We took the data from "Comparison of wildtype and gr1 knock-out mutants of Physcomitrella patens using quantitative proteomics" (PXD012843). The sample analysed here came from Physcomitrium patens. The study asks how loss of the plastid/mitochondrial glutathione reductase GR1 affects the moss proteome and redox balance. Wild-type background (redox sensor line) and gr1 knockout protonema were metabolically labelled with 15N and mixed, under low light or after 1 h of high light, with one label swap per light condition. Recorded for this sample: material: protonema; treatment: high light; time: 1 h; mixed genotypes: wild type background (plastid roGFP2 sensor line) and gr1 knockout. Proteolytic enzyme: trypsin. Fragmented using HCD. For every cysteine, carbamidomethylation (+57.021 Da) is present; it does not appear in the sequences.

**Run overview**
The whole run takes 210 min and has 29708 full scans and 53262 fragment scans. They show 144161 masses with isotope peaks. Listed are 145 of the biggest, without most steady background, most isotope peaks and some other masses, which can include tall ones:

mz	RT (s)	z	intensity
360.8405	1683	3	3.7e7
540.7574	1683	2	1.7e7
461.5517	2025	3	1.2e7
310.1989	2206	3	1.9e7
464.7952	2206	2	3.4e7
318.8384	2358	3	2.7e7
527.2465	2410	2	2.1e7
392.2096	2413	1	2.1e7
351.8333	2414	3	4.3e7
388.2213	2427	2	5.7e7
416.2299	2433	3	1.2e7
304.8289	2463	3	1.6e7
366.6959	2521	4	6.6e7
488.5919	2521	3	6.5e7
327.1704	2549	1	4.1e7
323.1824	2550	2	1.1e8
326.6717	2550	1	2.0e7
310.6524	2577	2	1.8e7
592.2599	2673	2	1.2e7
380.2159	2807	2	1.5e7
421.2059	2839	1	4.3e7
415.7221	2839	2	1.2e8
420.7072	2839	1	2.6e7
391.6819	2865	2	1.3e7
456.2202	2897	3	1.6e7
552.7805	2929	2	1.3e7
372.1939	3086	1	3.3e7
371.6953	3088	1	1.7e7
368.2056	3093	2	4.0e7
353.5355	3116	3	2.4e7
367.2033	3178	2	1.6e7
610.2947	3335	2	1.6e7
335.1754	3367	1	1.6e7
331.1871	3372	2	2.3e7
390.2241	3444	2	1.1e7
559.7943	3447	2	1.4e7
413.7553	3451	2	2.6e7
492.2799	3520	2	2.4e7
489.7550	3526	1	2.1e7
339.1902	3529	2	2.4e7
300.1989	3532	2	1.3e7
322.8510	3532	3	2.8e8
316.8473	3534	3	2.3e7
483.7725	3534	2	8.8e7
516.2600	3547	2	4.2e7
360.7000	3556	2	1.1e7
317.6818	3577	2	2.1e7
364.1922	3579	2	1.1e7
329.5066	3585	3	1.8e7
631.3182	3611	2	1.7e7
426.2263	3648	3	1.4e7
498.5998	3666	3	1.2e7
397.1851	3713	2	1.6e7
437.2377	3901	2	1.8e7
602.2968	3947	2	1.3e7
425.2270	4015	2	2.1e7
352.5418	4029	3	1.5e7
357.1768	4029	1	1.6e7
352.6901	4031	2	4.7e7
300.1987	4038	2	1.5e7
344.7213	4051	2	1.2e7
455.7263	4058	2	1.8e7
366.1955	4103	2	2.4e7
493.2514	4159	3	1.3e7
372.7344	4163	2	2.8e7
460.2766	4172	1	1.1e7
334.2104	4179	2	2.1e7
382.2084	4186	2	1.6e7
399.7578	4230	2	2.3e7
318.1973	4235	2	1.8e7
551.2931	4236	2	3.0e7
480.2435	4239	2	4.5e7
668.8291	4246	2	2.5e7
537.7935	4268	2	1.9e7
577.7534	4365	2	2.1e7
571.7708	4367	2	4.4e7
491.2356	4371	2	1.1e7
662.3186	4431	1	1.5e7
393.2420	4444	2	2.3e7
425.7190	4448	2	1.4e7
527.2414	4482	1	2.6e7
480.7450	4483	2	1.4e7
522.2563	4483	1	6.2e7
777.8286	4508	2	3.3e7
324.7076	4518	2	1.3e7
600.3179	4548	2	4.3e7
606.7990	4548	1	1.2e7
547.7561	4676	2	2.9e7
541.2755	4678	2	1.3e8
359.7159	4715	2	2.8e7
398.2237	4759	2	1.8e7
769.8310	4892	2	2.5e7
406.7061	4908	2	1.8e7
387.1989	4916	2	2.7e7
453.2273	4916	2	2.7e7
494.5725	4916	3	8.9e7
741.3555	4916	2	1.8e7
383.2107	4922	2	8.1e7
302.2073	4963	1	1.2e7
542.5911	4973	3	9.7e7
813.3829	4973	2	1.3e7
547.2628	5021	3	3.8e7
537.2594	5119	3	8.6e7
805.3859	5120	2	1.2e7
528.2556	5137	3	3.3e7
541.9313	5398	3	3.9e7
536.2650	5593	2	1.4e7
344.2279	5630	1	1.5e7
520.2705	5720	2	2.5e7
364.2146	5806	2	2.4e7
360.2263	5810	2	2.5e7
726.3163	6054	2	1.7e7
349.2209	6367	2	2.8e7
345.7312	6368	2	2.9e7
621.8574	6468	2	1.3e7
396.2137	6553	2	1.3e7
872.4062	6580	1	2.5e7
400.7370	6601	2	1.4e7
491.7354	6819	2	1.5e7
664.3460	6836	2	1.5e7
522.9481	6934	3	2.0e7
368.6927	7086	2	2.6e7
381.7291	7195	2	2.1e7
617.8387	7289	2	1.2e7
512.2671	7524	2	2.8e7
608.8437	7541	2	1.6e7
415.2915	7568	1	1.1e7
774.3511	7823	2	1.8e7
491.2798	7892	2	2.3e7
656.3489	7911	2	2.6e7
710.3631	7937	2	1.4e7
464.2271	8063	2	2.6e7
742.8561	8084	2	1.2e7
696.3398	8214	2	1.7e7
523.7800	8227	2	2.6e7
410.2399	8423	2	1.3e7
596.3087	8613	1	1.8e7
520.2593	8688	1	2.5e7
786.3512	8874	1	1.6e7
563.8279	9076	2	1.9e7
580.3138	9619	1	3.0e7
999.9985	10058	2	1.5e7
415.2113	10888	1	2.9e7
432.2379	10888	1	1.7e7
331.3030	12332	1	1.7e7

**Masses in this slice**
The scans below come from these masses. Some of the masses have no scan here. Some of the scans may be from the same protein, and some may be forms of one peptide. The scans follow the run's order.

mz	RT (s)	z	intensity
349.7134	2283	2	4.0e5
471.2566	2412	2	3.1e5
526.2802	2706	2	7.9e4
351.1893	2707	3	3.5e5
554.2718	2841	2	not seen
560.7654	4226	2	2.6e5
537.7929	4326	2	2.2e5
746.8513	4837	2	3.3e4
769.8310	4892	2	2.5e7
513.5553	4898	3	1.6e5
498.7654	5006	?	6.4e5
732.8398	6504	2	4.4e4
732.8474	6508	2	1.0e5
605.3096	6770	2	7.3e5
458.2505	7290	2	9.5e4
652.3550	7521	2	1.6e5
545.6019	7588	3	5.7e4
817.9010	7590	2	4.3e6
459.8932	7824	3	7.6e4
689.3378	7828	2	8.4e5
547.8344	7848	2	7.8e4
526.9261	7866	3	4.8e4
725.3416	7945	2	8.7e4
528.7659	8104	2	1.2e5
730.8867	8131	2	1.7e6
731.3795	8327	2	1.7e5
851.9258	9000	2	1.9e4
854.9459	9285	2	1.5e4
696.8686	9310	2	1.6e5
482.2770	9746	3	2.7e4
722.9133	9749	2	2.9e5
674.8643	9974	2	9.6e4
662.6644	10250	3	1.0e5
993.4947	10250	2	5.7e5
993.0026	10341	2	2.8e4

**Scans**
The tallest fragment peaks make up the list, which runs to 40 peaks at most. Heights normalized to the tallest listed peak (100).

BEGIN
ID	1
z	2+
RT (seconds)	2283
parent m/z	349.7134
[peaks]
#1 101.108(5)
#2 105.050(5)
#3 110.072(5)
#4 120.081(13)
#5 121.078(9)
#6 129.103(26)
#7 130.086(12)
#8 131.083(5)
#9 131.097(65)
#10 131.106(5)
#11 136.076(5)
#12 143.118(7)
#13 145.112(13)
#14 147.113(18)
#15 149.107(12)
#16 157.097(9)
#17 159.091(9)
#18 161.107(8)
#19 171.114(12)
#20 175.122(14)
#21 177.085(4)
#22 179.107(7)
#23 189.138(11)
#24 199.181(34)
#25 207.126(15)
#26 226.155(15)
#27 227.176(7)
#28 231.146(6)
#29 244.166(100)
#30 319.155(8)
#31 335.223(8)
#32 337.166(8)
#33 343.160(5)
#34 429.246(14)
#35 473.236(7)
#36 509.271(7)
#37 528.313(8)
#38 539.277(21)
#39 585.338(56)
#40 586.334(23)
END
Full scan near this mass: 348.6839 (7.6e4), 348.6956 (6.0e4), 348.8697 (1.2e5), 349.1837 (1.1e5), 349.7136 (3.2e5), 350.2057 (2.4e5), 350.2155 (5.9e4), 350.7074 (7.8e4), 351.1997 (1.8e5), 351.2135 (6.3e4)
Peak annotations: y1 +K 147.113, y2 +P 244.166, y4 +GQ 429.246, y5 +V 528.313, y6 +G 585.338, b2 +IG 171.114, y1-H2O 129.103, y1-NH3 130.086, y2-H2O 226.155, a2 143.118, immonium K 101.108
Best match: IGVGQPK
Confidence in the match: secure, 98%
Source protein: CCT-beta (LOC112283349, A9TSP4)

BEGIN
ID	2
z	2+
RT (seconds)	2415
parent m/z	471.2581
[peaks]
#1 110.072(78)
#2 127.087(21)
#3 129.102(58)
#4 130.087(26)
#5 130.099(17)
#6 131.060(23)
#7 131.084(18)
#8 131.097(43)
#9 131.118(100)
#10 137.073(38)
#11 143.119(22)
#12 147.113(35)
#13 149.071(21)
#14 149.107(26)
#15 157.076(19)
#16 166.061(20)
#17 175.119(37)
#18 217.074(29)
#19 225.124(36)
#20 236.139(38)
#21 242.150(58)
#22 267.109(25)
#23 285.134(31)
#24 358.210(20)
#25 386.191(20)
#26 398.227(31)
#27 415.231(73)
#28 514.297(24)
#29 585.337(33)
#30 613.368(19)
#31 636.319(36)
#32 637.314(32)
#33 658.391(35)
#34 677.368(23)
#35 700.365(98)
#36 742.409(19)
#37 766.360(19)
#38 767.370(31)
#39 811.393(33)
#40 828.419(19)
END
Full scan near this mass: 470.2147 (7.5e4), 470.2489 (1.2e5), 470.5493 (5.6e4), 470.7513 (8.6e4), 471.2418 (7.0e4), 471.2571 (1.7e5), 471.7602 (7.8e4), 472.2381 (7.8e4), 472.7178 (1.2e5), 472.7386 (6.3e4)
Peak annotations: y1 +K 147.113, y3 +PN 358.210, y4 +G 415.231, y5 +V 514.297, y6 +A 585.337, y7 +D 700.365, y8 +Q 828.419, b2 +LQ 242.150, y1-H2O 129.102, y1-NH3 130.087, y8-NH3 811.393, b2-NH3 225.124
Best match: LQDAVGPNK
Confidence in the match: secure, 99%
Source protein: Glycosyl transferase family 3 N-terminal domain-containing protein (LOC112287846, A0A2K1JZQ3)

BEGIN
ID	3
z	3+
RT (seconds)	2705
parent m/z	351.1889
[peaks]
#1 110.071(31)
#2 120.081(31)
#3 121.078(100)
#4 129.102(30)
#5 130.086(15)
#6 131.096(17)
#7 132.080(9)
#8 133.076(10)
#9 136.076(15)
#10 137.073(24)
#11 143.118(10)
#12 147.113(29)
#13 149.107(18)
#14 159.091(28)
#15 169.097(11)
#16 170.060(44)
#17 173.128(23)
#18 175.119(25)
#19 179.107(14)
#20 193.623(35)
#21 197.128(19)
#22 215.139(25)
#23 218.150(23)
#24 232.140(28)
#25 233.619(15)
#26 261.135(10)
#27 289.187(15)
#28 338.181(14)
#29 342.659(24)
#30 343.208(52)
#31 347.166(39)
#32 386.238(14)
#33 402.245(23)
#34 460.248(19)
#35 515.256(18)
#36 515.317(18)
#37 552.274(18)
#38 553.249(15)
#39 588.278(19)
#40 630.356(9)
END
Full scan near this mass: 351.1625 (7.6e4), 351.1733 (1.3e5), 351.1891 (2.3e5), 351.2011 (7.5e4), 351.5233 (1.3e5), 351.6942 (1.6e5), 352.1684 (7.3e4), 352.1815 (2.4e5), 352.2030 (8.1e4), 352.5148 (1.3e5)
Peak annotations: y1 +K 147.113, y2 +A 218.150, y3 +A 289.187, y4 +P 386.238, y4^2 193.623, b3 +SLH 338.181, b5 +VD 552.274, y1-H2O 129.102, y1-NH3 130.086, a2 173.128, immonium H 110.071
Best match: SLHVDNPAAK
Confidence in the match: secure, 99%
Source protein: CCT-beta (LOC112283349, A9TSP4)

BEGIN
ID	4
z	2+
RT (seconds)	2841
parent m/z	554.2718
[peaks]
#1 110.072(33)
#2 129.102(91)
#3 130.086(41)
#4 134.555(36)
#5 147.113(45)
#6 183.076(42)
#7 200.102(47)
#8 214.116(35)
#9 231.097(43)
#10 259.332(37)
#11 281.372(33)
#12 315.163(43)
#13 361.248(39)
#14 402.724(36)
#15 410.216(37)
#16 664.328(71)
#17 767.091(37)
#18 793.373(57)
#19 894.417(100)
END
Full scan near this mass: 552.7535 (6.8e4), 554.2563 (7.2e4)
Peak annotations: y1 +K 147.113, y5 664.328, y6 +E 793.373, y7 +T 894.417, b3 +GGV 214.116, b4 +T 315.163, y1-H2O 129.102, y1-NH3 130.086, int(TE) 231.097
Best match: GGVTEEQM[Oxidation]LK
Confidence in the match: probable, 90%
Source protein: Glycosyl transferase family 3 N-terminal domain-containing protein (LOC112287846, A0A2K1JZQ3)

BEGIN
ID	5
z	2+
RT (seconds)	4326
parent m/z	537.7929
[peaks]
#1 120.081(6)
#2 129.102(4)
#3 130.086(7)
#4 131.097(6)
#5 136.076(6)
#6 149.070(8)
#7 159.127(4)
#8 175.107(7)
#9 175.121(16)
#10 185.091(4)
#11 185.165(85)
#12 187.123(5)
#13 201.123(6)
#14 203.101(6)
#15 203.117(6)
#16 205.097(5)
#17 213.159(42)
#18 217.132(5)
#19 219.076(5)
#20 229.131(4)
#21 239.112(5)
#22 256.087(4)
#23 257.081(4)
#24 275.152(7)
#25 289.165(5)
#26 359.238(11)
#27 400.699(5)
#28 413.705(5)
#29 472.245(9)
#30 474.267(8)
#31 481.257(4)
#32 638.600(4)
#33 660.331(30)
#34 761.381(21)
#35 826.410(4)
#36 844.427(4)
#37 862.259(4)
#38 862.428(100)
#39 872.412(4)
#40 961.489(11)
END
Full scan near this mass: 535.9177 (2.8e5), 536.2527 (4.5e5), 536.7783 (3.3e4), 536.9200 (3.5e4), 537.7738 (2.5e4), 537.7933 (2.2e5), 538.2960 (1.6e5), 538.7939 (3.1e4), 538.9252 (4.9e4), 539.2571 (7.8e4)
Peak annotations: y1 +R 175.121, y3 +LA 359.238, y4 +D 474.267, y6 +GE 660.331, y7 +T 761.381, y8 +T 862.428, y9 +V 961.489, y9^2 481.257, b2 +IV 213.159, y2-NH3 229.131, y8-H2O 844.427, y9-H2O^2 472.245, a2 185.165, int(TT-CO) 175.107, int(TT-H2O) 185.091, int(VT) 201.123, int(TT) 203.101
Best match: IVTTGEDLAR
Confidence in the match: secure, 99%
Source protein: Uncharacterized protein (LOC112275855, A0A2K1IJK1)

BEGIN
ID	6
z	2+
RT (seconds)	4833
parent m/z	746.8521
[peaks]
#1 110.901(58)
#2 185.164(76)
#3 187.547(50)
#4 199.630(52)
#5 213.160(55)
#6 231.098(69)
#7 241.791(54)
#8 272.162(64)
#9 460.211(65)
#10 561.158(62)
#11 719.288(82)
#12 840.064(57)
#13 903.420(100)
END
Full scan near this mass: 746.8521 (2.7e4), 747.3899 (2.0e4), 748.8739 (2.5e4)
Peak annotations: y6 719.288, y8 +AI 903.420, b2 +VL 213.160, a2 185.164
Best match: VLEM[Oxidation]TAIDEDGQR
Confidence in the match: favoured, 75%
Source protein: 2Fe-2S ferredoxin-type domain-containing protein (PHYPA_003465, A0A2K1L3S2), if the peptide is right

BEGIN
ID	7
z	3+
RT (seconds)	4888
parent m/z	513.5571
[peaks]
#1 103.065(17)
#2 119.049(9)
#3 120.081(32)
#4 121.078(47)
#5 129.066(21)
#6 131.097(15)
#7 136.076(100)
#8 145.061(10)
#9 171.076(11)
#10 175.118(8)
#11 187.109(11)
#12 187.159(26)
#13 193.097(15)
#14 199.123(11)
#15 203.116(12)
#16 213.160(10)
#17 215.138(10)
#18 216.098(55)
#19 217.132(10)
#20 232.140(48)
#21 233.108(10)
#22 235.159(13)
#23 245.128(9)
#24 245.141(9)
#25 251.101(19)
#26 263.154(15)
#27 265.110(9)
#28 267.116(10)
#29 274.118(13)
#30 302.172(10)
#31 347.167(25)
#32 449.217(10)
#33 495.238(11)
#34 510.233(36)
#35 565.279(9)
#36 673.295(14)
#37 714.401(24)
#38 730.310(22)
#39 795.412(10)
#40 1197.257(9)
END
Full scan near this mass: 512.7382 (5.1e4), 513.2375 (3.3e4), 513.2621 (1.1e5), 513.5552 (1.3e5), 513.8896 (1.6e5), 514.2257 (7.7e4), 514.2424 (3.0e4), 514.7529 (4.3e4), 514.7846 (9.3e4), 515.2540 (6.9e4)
Peak annotations: y1 +R 175.118, y2 +G 232.140, y3 +D 347.167, y4 +Y 510.233, y5 +Y 673.295, y6 +G 730.310, b2 +TN 216.098, int(GA) 129.066, int(SG) 145.061, immonium F 120.081, immonium Y 136.076
Best match: TNFSGAGSSGYYDGR
Confidence in the match: secure, 99%
Source protein: Ribulose bisphosphate carboxylase small subunit (Q9SXH1)

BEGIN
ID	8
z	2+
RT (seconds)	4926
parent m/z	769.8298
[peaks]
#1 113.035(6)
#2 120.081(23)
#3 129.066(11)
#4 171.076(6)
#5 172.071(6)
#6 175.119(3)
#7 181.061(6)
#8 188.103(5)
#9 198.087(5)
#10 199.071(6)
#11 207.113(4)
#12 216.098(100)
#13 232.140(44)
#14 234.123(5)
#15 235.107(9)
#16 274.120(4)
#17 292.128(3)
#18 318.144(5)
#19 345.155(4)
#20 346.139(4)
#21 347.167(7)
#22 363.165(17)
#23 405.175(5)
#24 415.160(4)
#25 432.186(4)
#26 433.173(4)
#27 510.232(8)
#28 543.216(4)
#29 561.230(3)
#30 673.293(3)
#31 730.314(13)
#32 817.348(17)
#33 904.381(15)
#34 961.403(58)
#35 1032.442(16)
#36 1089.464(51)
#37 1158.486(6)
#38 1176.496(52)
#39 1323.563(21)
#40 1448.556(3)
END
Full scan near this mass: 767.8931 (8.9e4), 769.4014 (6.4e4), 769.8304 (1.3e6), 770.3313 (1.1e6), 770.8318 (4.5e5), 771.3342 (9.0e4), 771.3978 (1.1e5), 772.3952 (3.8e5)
The same neutral mass as scan 7, in a different charge state. Shared peaks include that scan's b2, y1, y2, y3, y4, y5 and y6.
Peak annotations: y1 +R 175.119, y2 +G 232.140, y3 +D 347.167, y4 +Y 510.232, y5 +Y 673.293, y6 +G 730.314, y7 +S 817.348, y8 +S 904.381, y9 +G 961.403, y10 +A 1032.442, y11 +G 1089.464, y12 +S 1176.496, y13 +F 1323.563, b2 +TN 216.098, b3 +F 363.165, y12-H2O 1158.486, b2-H2O 198.087, b2-NH3 199.071, b3-H2O 345.155, b3-NH3 346.139, b4-H2O 432.186, b4-NH3 433.173, b6-NH3 561.230, a2 188.103, int(GA) 129.066, int(FS-CO) 207.113, int(FS) 235.107, int(FSG-H2O) 274.120, int(FSG) 292.128, immonium F 120.081
Best match: TNFSGAGSSGYYDGR
Confidence in the match: secure, 99%
Source protein: Ribulose bisphosphate carboxylase small subunit (Q9SXH1)

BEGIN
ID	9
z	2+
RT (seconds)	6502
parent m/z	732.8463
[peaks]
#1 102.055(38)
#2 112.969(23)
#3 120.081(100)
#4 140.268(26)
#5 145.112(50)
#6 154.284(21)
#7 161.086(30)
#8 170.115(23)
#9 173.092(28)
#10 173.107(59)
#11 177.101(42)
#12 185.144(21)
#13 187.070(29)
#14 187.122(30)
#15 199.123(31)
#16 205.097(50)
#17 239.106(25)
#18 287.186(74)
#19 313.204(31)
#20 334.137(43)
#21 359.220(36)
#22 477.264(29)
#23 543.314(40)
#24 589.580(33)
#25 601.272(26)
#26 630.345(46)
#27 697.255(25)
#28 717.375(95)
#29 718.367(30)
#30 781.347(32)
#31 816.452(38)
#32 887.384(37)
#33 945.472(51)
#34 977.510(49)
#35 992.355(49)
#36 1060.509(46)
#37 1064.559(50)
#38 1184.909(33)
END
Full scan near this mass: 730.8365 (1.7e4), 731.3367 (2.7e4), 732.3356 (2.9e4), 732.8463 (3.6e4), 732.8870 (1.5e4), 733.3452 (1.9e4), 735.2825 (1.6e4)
Peak annotations: y5 543.314, y6 +S 630.345, y7 +S 717.375, y8 +V 816.452, y9 +E 945.472, y10 +D 1060.509, b2 +FG 205.097, b3 +E 334.137, a2 177.101, immonium E 102.055, immonium F 120.081
Best match: FGEADEVSSPDALK
Confidence in the match: secure, 99%
Source protein: Uncharacterized protein (LOC112275855, A0A2K1IJK1)

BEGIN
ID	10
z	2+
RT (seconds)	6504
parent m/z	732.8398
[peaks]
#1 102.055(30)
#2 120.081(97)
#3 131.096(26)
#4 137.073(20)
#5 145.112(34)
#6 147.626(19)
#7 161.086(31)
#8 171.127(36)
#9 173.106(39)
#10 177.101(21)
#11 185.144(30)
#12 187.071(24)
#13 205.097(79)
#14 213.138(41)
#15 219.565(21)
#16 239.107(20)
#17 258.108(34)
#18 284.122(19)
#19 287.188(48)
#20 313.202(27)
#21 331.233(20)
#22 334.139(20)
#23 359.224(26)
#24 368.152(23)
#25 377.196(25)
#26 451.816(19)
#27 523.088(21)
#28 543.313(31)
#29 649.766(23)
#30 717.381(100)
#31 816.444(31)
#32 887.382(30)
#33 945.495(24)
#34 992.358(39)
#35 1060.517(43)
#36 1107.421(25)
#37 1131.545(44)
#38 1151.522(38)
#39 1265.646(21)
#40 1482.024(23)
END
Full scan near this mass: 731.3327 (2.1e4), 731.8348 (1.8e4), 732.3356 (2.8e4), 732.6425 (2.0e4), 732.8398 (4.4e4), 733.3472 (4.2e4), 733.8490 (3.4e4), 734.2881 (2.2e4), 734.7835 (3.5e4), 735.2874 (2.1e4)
The same precursor as scan 9 and at about the same time. Recurring here: that scan's b2, b3, y5, y7, y8 and y10.
Peak annotations: y3 +ALK 331.233, y5 +PD 543.313, y7 +SS 717.381, y8 +V 816.444, y9 +E 945.495, y10 +D 1060.517, y11 +A 1131.545, b2 +FG 205.097, b3 +E 334.139, a2 177.101, int(GEA) 258.108, int(PDA) 284.122, immonium E 102.055, immonium F 120.081
Best match: FGEADEVSSPDALK
Confidence in the match: probable, 90%
Source protein: Uncharacterized protein (LOC112275855, A0A2K1IJK1)

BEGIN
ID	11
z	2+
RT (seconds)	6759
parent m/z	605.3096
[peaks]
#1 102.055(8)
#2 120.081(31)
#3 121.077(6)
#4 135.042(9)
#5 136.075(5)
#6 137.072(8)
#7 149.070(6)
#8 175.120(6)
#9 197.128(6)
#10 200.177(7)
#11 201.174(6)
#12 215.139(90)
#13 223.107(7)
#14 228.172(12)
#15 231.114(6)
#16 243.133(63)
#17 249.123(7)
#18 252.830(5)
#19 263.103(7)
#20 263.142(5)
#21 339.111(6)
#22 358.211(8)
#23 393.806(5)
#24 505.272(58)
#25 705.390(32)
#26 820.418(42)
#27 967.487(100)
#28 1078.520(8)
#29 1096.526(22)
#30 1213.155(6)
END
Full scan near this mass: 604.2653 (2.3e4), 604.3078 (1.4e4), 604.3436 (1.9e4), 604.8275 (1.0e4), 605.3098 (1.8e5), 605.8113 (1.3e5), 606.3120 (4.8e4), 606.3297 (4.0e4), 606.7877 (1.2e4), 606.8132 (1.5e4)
Peak annotations: y1 +R 175.120, y5 505.272, y7 +TV 705.390, y8 +D 820.418, y9 +F 967.487, y10 +E 1096.526, b2 +IE 243.133, y10-H2O 1078.520, a2 215.139, int(FD) 263.103, immonium E 102.055, immonium F 120.081
Best match: IEFDTVGSVSR
Confidence in the match: secure, 99%
Source protein: Ribulose bisphosphate carboxylase small subunit (Q9SXH1)

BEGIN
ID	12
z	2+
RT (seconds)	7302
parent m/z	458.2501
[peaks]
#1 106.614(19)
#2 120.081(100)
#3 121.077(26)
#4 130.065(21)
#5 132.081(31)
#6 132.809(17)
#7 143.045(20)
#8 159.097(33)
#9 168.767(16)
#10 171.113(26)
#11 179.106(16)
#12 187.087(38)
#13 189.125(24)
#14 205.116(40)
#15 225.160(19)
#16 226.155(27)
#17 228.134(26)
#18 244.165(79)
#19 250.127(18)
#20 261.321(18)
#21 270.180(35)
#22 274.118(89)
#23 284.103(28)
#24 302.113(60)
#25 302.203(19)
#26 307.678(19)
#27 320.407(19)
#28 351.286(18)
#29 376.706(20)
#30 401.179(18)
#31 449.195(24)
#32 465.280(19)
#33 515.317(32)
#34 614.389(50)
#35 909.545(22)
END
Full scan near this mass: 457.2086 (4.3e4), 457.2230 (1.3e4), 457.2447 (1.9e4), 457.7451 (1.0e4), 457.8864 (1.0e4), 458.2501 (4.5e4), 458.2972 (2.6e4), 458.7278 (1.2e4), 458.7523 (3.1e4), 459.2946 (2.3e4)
Peak annotations: y2 +PK 244.165, y5 +LGT 515.317, y6 +V 614.389, b2 +DW 302.113, b3 +V 401.179, y2-H2O 226.155, b2-H2O 284.103, a2 274.118, int(VLG) 270.180
Best match: DWVLGTPK
Confidence in the match: probable, 90%
Source protein: Malate dehydrogenase (LOC112273839, A9TI25)

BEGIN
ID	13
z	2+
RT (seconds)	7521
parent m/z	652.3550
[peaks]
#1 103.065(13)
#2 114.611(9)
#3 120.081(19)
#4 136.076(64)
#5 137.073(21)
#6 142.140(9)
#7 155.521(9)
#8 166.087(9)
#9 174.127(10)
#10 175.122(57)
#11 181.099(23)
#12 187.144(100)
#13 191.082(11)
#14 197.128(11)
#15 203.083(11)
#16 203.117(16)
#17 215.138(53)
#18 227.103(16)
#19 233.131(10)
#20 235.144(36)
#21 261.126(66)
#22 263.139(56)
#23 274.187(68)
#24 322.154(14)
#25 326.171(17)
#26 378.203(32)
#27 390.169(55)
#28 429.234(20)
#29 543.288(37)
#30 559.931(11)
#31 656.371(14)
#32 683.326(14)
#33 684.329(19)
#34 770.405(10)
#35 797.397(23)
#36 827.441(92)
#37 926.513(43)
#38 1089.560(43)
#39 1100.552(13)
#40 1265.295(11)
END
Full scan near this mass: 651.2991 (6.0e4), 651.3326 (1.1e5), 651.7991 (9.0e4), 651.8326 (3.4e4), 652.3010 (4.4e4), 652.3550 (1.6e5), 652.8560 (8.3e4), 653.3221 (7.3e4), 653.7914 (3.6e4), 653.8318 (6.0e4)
Peak annotations: y1 +R 175.122, y2 +V 274.187, y5 +PGD 543.288, y6 +L 656.371, y7 +N 770.405, y8 +G 827.441, y9 +V 926.513, y10 +Y 1089.560, b2 +TI 215.138, b3 +Y 378.203, b2-H2O 197.128, a2 187.144, int(YV-CO) 235.144, int(YV) 263.139, immonium Y 136.076
Best match: TIYVGNLPGDVR
Confidence in the match: secure, 99%
Source protein: RRM domain-containing protein (LOC112287739, A0A2K1LB36)

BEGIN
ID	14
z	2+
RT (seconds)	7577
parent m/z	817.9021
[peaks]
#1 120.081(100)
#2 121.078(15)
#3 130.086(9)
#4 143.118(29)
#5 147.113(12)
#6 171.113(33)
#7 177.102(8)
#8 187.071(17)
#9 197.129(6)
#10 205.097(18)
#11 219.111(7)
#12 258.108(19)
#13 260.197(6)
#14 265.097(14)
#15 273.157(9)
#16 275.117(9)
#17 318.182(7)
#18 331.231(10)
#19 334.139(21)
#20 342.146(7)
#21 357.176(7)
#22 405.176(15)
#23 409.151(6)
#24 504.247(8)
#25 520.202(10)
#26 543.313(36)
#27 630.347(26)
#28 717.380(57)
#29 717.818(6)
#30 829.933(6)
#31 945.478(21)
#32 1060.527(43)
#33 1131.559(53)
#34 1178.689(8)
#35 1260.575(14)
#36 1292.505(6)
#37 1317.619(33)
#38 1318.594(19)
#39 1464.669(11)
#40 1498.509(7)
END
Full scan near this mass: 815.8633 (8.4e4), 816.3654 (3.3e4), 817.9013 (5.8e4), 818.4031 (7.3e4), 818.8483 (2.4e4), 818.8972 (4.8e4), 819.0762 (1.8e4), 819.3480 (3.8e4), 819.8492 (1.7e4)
Relative to scan 9, the neutral mass is about 170.11 Da heavier. Recurring here: scan 9's y5, y6, y7 and y10. Shifted by that mass: scan 9's b3 to 504.247 (b5 here).
Peak annotations: y1 +K 147.113, y2 +L 260.197, y3 +A 331.231, y5 +PD 543.313, y6 +S 630.347, y7 +S 717.380, y10 +DEV 1060.527, y11 +A 1131.559, y13 +GE 1317.619, b2 +VA 171.113, b3 +F 318.182, b5 +GE 504.247, y1-NH3 130.086, a2 143.118, int(FG-CO) 177.102, int(GE) 187.071, int(FG) 205.097, int(AF) 219.111, int(GEA) 258.108, int(FGE) 334.139, int(AFGE) 405.176, immonium F 120.081
Best match: VAFGEADEVSSPDALK
Confidence in the match: secure, 99%
Source protein: Uncharacterized protein (LOC112275855, A0A2K1IJK1)

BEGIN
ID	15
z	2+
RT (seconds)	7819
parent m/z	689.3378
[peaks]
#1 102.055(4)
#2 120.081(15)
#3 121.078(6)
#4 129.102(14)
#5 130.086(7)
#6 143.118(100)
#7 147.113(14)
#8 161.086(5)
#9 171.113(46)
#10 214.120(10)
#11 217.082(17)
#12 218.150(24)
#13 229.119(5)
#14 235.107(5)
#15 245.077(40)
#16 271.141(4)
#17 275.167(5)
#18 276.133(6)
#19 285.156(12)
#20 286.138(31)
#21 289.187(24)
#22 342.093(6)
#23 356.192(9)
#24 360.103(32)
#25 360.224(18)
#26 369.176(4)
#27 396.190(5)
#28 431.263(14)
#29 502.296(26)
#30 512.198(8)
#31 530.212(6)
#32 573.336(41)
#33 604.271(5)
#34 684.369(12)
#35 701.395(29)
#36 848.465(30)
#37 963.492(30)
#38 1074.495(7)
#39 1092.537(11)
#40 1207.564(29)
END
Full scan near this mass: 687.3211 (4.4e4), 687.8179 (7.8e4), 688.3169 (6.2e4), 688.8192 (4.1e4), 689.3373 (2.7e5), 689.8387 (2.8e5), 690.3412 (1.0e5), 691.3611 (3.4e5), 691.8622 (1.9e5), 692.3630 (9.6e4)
Peak annotations: y1 +K 147.113, y2 +A 218.150, y3 +A 289.187, y4 +A 360.224, y5 +A 431.263, y6 +A 502.296, y7 +A 573.336, y8 +Q 701.395, y9 +F 848.465, y10 +D 963.492, y11 +E 1092.537, y12 +D 1207.564, b2 +GL 171.113, b3 +D 286.138, b5 +ED 530.212, y1-H2O 129.102, y1-NH3 130.086, y8-NH3 684.369, b5-H2O 512.198, a2 143.118, int(AAA) 214.120, int(DE-CO) 217.082, int(LD) 229.119, int(DE) 245.077, int(QAA) 271.141, int(FQ) 276.133, int(AAAA) 285.156, int(DED-H2O) 342.093, int(DED) 360.103, immonium E 102.055, immonium F 120.081
Best match: GLDEDFQAAAAAAK
Confidence in the match: secure, 99%
Source protein: ACB domain-containing protein (LOC112277128, A9RG73)

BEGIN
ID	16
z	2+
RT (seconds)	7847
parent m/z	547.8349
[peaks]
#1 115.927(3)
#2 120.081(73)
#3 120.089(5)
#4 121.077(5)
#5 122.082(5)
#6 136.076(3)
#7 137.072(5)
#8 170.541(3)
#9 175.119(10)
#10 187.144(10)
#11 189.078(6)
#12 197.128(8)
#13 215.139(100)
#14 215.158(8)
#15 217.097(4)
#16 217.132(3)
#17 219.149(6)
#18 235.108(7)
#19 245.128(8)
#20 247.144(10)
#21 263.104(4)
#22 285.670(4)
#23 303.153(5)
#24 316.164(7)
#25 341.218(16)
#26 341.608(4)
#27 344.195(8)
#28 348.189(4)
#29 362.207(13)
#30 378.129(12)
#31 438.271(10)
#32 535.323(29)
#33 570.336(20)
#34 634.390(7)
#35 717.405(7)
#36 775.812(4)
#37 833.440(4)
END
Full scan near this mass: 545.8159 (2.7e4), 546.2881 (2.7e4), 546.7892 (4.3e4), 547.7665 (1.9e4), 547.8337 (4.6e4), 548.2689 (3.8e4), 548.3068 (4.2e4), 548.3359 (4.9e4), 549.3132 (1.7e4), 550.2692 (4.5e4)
Peak annotations: y3 +PPK 341.218, y4 +P 438.271, y5 +P 535.323, y6 +V 634.390, b2 +IT 215.139, b3 +F 362.207, b2-H2O 197.128, b3-H2O 344.195, a2 187.144, int(FV-CO) 219.149, int(FV) 247.144, int(TFV) 348.189, immonium F 120.081
Best match: ITFVVPPPPK
Confidence in the match: secure, 99%
Source protein: tripeptidyl-peptidase II (LOC112284251, A0A2K1KCP0)

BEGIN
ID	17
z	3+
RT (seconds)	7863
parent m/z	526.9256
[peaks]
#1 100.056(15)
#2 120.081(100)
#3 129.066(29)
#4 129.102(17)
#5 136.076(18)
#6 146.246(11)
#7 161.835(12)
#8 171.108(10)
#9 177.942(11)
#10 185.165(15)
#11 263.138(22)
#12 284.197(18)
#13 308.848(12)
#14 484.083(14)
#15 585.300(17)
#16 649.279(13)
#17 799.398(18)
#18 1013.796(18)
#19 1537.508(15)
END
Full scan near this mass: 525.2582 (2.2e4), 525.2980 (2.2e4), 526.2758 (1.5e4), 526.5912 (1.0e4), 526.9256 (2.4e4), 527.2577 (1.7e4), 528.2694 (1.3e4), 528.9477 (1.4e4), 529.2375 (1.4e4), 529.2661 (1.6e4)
Peak annotations: y5 585.300, y7 +VD 799.398, y1-H2O 129.102, immonium F 120.081
Best match: QQFFDLVDHDSVK selected as M+1
Confidence in the match: uncertain, 60%
Source protein: ubiquitinyl hydrolase 1 (LOC112292428, A0A2K1JDC7), if the peptide is right

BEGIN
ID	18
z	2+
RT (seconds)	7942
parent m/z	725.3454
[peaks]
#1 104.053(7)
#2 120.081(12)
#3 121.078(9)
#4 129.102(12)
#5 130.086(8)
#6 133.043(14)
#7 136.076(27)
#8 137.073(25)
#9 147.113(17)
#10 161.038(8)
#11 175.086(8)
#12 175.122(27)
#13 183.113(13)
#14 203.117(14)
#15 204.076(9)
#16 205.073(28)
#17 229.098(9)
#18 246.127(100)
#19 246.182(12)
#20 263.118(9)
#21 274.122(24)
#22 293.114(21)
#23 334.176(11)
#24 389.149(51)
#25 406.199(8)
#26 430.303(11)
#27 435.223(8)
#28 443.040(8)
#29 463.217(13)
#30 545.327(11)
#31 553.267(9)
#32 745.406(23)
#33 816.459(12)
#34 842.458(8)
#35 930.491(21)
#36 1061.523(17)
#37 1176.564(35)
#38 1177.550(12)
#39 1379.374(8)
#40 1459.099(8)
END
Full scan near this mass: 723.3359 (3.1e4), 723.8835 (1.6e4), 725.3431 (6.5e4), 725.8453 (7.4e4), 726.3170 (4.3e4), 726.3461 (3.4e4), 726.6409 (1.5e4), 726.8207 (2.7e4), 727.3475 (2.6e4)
Peak annotations: y1 +K 147.113, y2 +V 246.182, y4 +AI 430.303, y5 +D 545.327, y7 +AE 745.406, y8 +A 816.459, y9 +N 930.491, y10 +M 1061.523, y11 +D 1176.564, b2 +CL 274.122, b3 +D 389.149, y1-H2O 129.102, y1-NH3 130.086, a1 133.043, a2 246.127, immonium M 104.053
Best match: CLDMNAAEDAIVK
Confidence in the match: probable, 90%
Source protein: Thiamine thiazole synthase 1, chloroplastic (THI1-1, A9RHX1) (or a close relative)

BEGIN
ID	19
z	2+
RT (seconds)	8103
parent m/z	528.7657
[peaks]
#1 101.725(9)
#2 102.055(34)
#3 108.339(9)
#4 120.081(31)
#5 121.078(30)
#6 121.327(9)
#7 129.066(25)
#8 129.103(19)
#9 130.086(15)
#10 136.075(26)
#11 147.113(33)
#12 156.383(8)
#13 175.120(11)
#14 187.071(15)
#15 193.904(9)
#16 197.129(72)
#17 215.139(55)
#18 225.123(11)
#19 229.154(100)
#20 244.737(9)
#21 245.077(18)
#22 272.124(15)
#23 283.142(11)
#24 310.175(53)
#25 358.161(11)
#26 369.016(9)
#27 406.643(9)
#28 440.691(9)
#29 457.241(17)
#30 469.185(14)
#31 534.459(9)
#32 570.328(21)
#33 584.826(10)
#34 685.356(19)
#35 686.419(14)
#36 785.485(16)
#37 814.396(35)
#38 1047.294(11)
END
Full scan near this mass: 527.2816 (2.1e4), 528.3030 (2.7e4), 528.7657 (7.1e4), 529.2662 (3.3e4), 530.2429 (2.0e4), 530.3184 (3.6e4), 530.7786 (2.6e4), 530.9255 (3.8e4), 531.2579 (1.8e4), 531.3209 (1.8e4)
Peak annotations: y1 +K 147.113, y2 +Y 310.175, y3 +F 457.241, y4 +L 570.328, y5 +D 685.356, y6 +E 814.396, y1-H2O 129.103, y1-NH3 130.086, b2-H2O 225.123, a1 102.055, a2 215.139, int(ED) 245.077, int(IED) 358.161, immonium F 120.081, immonium Y 136.075
Best match: EIEDLFYK
Confidence in the match: uncertain, 50%
Other candidates: EIEDIFYK (uncertain, 50%)
These differ only by I and L, which have the same mass.
Source protein: RRM domain-containing protein (LOC112287739, A0A2K1LB36)

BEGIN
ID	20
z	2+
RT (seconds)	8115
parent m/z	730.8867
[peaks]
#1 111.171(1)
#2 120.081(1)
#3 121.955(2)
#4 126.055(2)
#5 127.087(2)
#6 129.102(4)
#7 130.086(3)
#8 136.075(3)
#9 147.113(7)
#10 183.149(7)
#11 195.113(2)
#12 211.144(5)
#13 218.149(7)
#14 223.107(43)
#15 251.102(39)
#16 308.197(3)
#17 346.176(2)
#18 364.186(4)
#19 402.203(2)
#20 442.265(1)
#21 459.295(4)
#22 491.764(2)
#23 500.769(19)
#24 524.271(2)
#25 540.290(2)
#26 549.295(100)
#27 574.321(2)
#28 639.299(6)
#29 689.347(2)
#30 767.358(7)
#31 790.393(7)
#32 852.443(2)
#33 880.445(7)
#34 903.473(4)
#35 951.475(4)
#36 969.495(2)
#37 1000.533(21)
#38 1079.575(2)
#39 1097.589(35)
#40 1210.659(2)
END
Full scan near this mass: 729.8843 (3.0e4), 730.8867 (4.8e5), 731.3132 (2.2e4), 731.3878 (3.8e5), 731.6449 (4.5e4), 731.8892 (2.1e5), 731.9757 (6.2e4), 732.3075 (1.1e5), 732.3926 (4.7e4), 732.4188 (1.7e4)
Peak annotations: y1 +K 147.113, y2 +A 218.149, y4 +QI 459.295, y5 +D 574.321, y6 +D 689.347, y7 +T 790.393, y8 +L 903.473, y9 +P 1000.533, y9^2 500.769, y10 +P 1097.589, y10^2 549.295, y11 +L 1210.659, b2 +SY 251.102, b3 +L 364.186, y1-H2O 129.102, y1-NH3 130.086, y4-NH3 442.265, y9-H2O^2 491.764, y10-H2O 1079.575, b3-H2O 346.176, a2 223.107, int(LP-CO) 183.149, int(PP) 195.113, int(LP) 211.144, int(LPP) 308.197, int(PPLTD) 524.271, int(PPLTDD) 639.299, immonium Y 136.075
Best match: SYLPPLTDDQIAK
Confidence in the match: secure, 99%
Source protein: Ribulose bisphosphate carboxylase small subunit (Q9SXH1)

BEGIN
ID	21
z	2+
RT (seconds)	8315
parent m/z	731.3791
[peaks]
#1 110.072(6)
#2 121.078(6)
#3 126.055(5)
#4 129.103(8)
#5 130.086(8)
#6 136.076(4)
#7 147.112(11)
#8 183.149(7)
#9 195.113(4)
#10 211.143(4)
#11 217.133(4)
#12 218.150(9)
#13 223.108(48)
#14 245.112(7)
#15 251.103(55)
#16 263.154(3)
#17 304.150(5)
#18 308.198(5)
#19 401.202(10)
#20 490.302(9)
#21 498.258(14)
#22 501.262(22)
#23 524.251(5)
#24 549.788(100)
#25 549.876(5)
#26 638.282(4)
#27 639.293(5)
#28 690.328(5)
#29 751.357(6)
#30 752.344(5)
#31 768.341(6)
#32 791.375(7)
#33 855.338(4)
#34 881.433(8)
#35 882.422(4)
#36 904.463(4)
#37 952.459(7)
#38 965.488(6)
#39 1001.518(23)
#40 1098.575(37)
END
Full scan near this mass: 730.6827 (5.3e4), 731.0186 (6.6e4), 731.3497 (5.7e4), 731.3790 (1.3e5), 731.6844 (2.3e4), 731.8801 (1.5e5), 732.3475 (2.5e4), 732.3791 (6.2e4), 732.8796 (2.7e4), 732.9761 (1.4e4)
Peak annotations: y1 +K 147.112, y2 +A 218.150, y6 690.328, y7 +T 791.375, y8 +L 904.463, y9 +P 1001.518, y9^2 501.262, y10 +P 1098.575, y10^2 549.788, b2 +SY 251.103, y1-H2O 129.103, y1-NH3 130.086, a2 223.108, int(LP-CO) 183.149, int(PP) 195.113, int(LP) 211.143, int(LPP) 308.198, immonium Y 136.076
Best match: SYLPPLTDDEIAK
Confidence in the match: secure, 99%
Source protein: Ribulose bisphosphate carboxylase small subunit (Q9SXH1) (or a close relative)

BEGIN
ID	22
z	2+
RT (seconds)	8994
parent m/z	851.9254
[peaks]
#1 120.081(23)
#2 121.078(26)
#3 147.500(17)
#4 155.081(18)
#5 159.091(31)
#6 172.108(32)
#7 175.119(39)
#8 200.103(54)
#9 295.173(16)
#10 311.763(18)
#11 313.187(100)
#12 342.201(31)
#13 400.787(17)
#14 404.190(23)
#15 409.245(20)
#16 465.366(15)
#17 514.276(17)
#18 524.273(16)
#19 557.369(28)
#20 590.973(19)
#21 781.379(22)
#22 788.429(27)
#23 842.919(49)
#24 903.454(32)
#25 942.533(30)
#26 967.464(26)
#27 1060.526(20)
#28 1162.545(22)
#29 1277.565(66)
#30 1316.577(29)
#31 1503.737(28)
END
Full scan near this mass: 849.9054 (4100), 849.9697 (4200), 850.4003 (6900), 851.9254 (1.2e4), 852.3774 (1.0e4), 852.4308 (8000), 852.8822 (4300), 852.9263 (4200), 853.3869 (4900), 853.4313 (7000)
Peak annotations: y1 +R 175.119, y3 +ND 404.190, y7 788.429, y8 +D 903.454, y10 +QM 1162.545, y11 +D 1277.565, y13 +LI 1503.737, b2 +QA 200.103, b3 +L 313.187, b3-H2O 295.173, b4-NH3 409.245, b5-NH3 524.273, a2 172.108, parent-H2O^2 842.919, int(LID) 342.201
Best match: QALIDQMDITGLNDR
Confidence in the match: secure, 99%
Source protein: Uncharacterized protein (LOC112278039, A9RFQ6)

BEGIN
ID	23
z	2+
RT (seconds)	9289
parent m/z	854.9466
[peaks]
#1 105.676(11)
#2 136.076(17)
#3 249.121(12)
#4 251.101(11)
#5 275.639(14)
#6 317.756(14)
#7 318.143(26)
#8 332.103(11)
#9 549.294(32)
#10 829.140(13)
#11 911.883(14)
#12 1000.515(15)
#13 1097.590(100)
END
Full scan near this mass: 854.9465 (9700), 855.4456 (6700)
Against scan 20, this peptide measures about 248.12 Da heavier. Shared peaks include that scan's y9, y10 and y10^2.
Peak annotations: y9 1000.515, y10 +P 1097.590, y10^2 549.294, b2 +TF 249.121, b3-H2O 318.143, int(SY) 251.101, immonium Y 136.076
Best match: TFSYLPPLTDDQIAK
Confidence in the match: uncertain, 60%
Source protein: Ribulose bisphosphate carboxylase small subunit (Q9SXH1), if the peptide is right

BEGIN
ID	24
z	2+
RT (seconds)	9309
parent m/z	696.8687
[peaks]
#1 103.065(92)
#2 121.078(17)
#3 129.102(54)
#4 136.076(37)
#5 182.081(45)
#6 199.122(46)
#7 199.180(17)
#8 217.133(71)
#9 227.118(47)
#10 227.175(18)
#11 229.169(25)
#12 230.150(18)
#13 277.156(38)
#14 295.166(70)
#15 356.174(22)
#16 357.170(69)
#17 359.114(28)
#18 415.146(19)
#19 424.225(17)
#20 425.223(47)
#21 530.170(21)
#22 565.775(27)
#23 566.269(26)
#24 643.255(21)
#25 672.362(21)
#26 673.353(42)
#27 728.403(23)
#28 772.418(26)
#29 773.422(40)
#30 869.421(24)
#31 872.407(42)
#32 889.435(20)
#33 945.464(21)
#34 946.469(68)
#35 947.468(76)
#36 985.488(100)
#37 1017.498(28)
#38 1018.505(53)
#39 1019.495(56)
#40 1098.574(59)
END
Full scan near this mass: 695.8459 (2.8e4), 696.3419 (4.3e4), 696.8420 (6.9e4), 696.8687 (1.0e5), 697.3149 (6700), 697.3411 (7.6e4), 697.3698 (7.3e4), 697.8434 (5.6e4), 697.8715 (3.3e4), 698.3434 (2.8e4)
Peak annotations: y1 +Y 182.081, y2 +L 295.166, b2 +TK 230.150, b8 872.407, b9 +L 985.488, b10 +I 1098.574, y2-H2O 277.156, int(PSDD) 415.146, int(PSDDD) 530.170, int(PSDDDL) 643.255, immonium Y 136.076
Best match: TKPSDDDLLILY
Confidence in the match: probable, 85%
Source protein: ACB domain-containing protein (LOC112277128, A9RG73)

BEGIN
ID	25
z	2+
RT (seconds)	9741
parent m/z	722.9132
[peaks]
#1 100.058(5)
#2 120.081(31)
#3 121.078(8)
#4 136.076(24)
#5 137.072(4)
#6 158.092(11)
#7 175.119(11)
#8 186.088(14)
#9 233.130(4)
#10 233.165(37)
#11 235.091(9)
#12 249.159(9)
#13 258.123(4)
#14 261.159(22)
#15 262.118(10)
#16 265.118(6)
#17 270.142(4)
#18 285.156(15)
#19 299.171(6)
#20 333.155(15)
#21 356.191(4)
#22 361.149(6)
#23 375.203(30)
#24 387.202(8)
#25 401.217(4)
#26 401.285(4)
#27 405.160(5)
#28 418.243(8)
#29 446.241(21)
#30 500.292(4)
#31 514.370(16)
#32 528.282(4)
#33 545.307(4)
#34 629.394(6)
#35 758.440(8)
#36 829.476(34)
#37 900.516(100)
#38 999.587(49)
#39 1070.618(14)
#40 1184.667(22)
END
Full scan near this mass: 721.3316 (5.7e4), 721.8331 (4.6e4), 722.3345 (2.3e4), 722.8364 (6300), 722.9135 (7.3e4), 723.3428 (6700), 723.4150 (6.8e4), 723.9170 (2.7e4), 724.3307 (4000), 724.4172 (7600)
Peak annotations: y1 +R 175.119, y3 +II 401.285, y4 +L 514.370, y5 +D 629.394, y6 +E 758.440, y7 +A 829.476, y8 +A 900.516, y9 +V 999.587, y9^2 500.292, y10 +A 1070.618, y11 +N 1184.667, b2 +LF 261.159, b3 +N 375.203, b4 +A 446.241, b5 +V 545.307, y1-NH3 158.092, b5-NH3 528.282, a2 233.165, a4 418.243, int(NA) 186.088, int(FN) 262.118, int(NAV) 285.156, int(FNA) 333.155, int(NAVA) 356.191, immonium F 120.081
Best match: LFNAVAAEDLIIR
Confidence in the match: secure, 99%
Source protein: Thiamine thiazole synthase 1, chloroplastic (THI1-1, A9RHX1) (or a close relative)

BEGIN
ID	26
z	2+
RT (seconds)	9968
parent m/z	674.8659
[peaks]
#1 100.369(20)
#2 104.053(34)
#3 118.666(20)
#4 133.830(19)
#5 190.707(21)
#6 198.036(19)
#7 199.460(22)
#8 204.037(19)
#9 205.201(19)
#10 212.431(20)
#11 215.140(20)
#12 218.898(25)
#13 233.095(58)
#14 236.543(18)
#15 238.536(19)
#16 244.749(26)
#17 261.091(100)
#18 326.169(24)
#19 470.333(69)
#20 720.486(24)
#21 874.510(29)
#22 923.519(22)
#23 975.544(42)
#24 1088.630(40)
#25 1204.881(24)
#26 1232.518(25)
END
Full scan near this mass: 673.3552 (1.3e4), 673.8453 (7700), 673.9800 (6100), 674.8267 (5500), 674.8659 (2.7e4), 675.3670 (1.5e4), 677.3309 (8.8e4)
Peak annotations: y4 470.333, y8 874.510, y9 +T 975.544, y10 +L 1088.630, b2 +ME 261.091, a2 233.095, int(LT) 215.140, immonium M 104.053
Best match: MELTDAAFPLLK
Confidence in the match: probable, 90%
Source protein: Malate dehydrogenase (LOC112273839, A9TI25)

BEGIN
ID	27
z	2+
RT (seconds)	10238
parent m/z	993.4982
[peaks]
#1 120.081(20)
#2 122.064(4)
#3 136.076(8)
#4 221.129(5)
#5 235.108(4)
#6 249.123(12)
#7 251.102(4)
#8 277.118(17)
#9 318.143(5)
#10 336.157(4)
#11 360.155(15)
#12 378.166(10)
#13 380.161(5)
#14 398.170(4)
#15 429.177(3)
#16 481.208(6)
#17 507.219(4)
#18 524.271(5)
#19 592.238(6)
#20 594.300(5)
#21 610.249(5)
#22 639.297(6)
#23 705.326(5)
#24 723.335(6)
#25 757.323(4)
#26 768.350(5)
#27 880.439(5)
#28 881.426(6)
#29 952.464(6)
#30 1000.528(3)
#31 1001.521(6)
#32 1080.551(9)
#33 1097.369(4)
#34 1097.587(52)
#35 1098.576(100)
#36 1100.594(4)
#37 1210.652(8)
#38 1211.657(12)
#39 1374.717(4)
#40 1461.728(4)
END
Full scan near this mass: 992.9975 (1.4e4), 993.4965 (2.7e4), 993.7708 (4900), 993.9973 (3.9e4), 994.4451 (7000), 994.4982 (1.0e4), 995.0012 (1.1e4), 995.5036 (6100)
Peak annotations: y9 1001.521, y10 +P 1098.576, y11 +L 1211.657, y12 +Y 1374.717, y13 +S 1461.728, b2 +FE 277.118, b3 +T 378.166, y10-H2O 1080.551, b3-H2O 360.155, b4-H2O 507.219, b6-H2O 757.323, a2 249.123, int(FS) 235.108, int(SY) 251.102, int(TFS-H2O) 318.143, int(TFS) 336.157, int(FSY-H2O) 380.161, int(FSY) 398.170, int(PPLTD) 524.271, int(PPLTDD) 639.297, immonium F 120.081, immonium Y 136.076
Best match: FETFSYLPPLTDDEIAK
Confidence in the match: probable, 90%
Source protein: Ribulose bisphosphate carboxylase small subunit (Q9SXH1) (or a close relative)

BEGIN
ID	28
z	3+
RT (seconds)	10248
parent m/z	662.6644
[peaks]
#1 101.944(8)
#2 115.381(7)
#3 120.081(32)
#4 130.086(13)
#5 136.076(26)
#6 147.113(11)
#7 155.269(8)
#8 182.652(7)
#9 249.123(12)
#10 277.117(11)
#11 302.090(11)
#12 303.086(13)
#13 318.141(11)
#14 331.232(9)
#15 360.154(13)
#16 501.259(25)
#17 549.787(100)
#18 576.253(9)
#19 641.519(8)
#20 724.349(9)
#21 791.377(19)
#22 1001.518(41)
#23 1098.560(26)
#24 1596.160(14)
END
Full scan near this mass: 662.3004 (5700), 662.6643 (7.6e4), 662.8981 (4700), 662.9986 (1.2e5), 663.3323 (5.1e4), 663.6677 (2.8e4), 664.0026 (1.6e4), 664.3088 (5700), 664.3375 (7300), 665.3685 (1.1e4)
Same neutral mass as scan 27, at another charge and at about the same time. The peaks in common include that scan's b2, y9 and y10.
Peak annotations: y1 +K 147.113, y3 +IA 331.232, y7 791.377, y9 +PL 1001.518, y9^2 501.259, y10 +P 1098.560, y10^2 549.787, b2 +FE 277.117, y1-NH3 130.086, b3-H2O 360.154, a2 249.123, immonium F 120.081, immonium Y 136.076
Best match: FETFSYLPPLTDDEIAK
Confidence in the match: probable, 90%
Source protein: Ribulose bisphosphate carboxylase small subunit (Q9SXH1) (or a close relative)

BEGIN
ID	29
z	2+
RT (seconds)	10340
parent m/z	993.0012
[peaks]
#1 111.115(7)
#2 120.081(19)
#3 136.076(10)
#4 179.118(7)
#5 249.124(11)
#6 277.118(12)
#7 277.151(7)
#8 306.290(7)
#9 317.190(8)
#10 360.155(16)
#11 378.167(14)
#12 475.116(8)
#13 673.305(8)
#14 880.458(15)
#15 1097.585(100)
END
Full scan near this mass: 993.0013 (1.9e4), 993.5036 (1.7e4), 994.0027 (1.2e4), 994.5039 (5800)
Peak annotations: y10 1097.585, b2 +FE 277.118, b3 +T 378.167, b3-H2O 360.155, a2 249.124, immonium F 120.081, immonium Y 136.076
Best match: FETFSYLPPLTDDQIAK
Confidence in the match: uncertain, 60%
Source protein: Ribulose bisphosphate carboxylase small subunit (Q9SXH1), if the peptide is right

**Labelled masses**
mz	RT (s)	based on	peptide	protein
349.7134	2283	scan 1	IGVGQPK	CCT-beta (A9TSP4)
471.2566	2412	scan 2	LQDAVGPNK	Glycosyl transferase family 3 N-terminal domain-containing protein (A0A2K1JZQ3)
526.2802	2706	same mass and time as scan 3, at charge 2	SLHVDNPAAK	CCT-beta (A9TSP4)
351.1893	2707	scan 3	SLHVDNPAAK	CCT-beta (A9TSP4)
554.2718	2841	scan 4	GGVTEEQM[Oxidation]LK	Glycosyl transferase family 3 N-terminal domain-containing protein (A0A2K1JZQ3)
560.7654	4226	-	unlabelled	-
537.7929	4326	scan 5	IVTTGEDLAR	Uncharacterized protein (A0A2K1IJK1)
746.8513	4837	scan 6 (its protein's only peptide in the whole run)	VLEM[Oxidation]TAIDEDGQR (uncertain)	2Fe-2S ferredoxin-type domain-containing protein (A0A2K1L3S2), if the peptide is right (rests on one peptide)
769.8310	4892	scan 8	TNFSGAGSSGYYDGR	Ribulose bisphosphate carboxylase small subunit (Q9SXH1)
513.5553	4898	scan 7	TNFSGAGSSGYYDGR	Ribulose bisphosphate carboxylase small subunit (Q9SXH1)
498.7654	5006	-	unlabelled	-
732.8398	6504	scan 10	FGEADEVSSPDALK	Uncharacterized protein (A0A2K1IJK1)
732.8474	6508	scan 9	FGEADEVSSPDALK	Uncharacterized protein (A0A2K1IJK1)
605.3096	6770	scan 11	IEFDTVGSVSR	Ribulose bisphosphate carboxylase small subunit (Q9SXH1)
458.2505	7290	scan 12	DWVLGTPK	Malate dehydrogenase (A9TI25)
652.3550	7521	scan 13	TIYVGNLPGDVR	RRM domain-containing protein (A0A2K1LB36)
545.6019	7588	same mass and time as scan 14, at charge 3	VAFGEADEVSSPDALK	Uncharacterized protein (A0A2K1IJK1)
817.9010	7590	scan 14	VAFGEADEVSSPDALK	Uncharacterized protein (A0A2K1IJK1)
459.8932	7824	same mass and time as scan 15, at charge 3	GLDEDFQAAAAAAK	ACB domain-containing protein (A9RG73)
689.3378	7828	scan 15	GLDEDFQAAAAAAK	ACB domain-containing protein (A9RG73)
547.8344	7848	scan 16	ITFVVPPPPK	tripeptidyl-peptidase II (A0A2K1KCP0)
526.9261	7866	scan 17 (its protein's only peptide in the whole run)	QQFFDLVDHDSVK selected as M+1 (uncertain)	ubiquitinyl hydrolase 1 (A0A2K1JDC7), if the peptide is right (rests on one peptide)
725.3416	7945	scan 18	CLDMNAAEDAIVK	THI1-1 (or a close relative)
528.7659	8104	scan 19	EIEDLFYK (I or L uncertain)	RRM domain-containing protein (A0A2K1LB36)
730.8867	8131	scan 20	SYLPPLTDDQIAK	Ribulose bisphosphate carboxylase small subunit (Q9SXH1)
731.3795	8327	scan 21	SYLPPLTDDEIAK	Ribulose bisphosphate carboxylase small subunit (Q9SXH1) (or a close relative)
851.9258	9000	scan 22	QALIDQMDITGLNDR	Uncharacterized protein (A9RFQ6)
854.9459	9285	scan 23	TFSYLPPLTDDQIAK (uncertain)	Ribulose bisphosphate carboxylase small subunit (Q9SXH1), if the peptide is right
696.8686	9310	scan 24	TKPSDDDLLILY	ACB domain-containing protein (A9RG73)
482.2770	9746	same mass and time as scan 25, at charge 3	LFNAVAAEDLIIR	THI1-1 (or a close relative)
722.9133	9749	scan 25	LFNAVAAEDLIIR	THI1-1 (or a close relative)
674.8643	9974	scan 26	MELTDAAFPLLK	Malate dehydrogenase (A9TI25)
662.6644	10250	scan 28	FETFSYLPPLTDDEIAK	Ribulose bisphosphate carboxylase small subunit (Q9SXH1) (or a close relative)
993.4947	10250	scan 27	FETFSYLPPLTDDEIAK	Ribulose bisphosphate carboxylase small subunit (Q9SXH1) (or a close relative)
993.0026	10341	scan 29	FETFSYLPPLTDDQIAK (uncertain)	Ribulose bisphosphate carboxylase small subunit (Q9SXH1), if the peptide is right

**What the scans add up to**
- Scans 1 and 3: 2 peptides of CCT-beta (LOC112283349, A9TSP4). These scans cover residues 69-78 and 220-226 of its 528 residues.
- Scans 2 and 4: 2 peptides of Glycosyl transferase family 3 N-terminal domain-containing protein (LOC112287846, A0A2K1JZQ3). These scans cover residues 160-168 and 414-423 of its 675 residues.
- Scans 5, 9, 10 and 14: 3 peptides of Uncharacterized protein (LOC112275855, A0A2K1IJK1). These scans cover residues 3-18 and 119-128 of its 250 residues.
- Scans 7, 8, 11, 20, 21, 27 and 28: 5 peptides of Ribulose bisphosphate carboxylase small subunit (Q9SXH1). These scans cover residues 103-119 and 133-158 of its 214 residues. 2 of the peptides could also come from a close relative. Scans 23 and 29 may belong here too.
- Scans 12 and 26: 2 peptides of Malate dehydrogenase (LOC112273839, A9TI25). These scans cover residues 56-67 and 257-264 of its 333 residues.
- Scans 13 and 19: 2 peptides of RRM domain-containing protein (LOC112287739, A0A2K1LB36). These scans cover residues 8-19 and 22-29 of its 355 residues.
- Scans 15 and 24: 2 peptides of ACB domain-containing protein (LOC112277128, A9RG73). These scans cover residues 2-15 and 19-30 of its 85 residues.
- Scans 18 and 25: 2 peptides of Thiamine thiazole synthase 1, chloroplastic (THI1-1, A9RHX1). These scans cover residues 190-202 and 268-280 of its 357 residues. Each could also come from a close relative.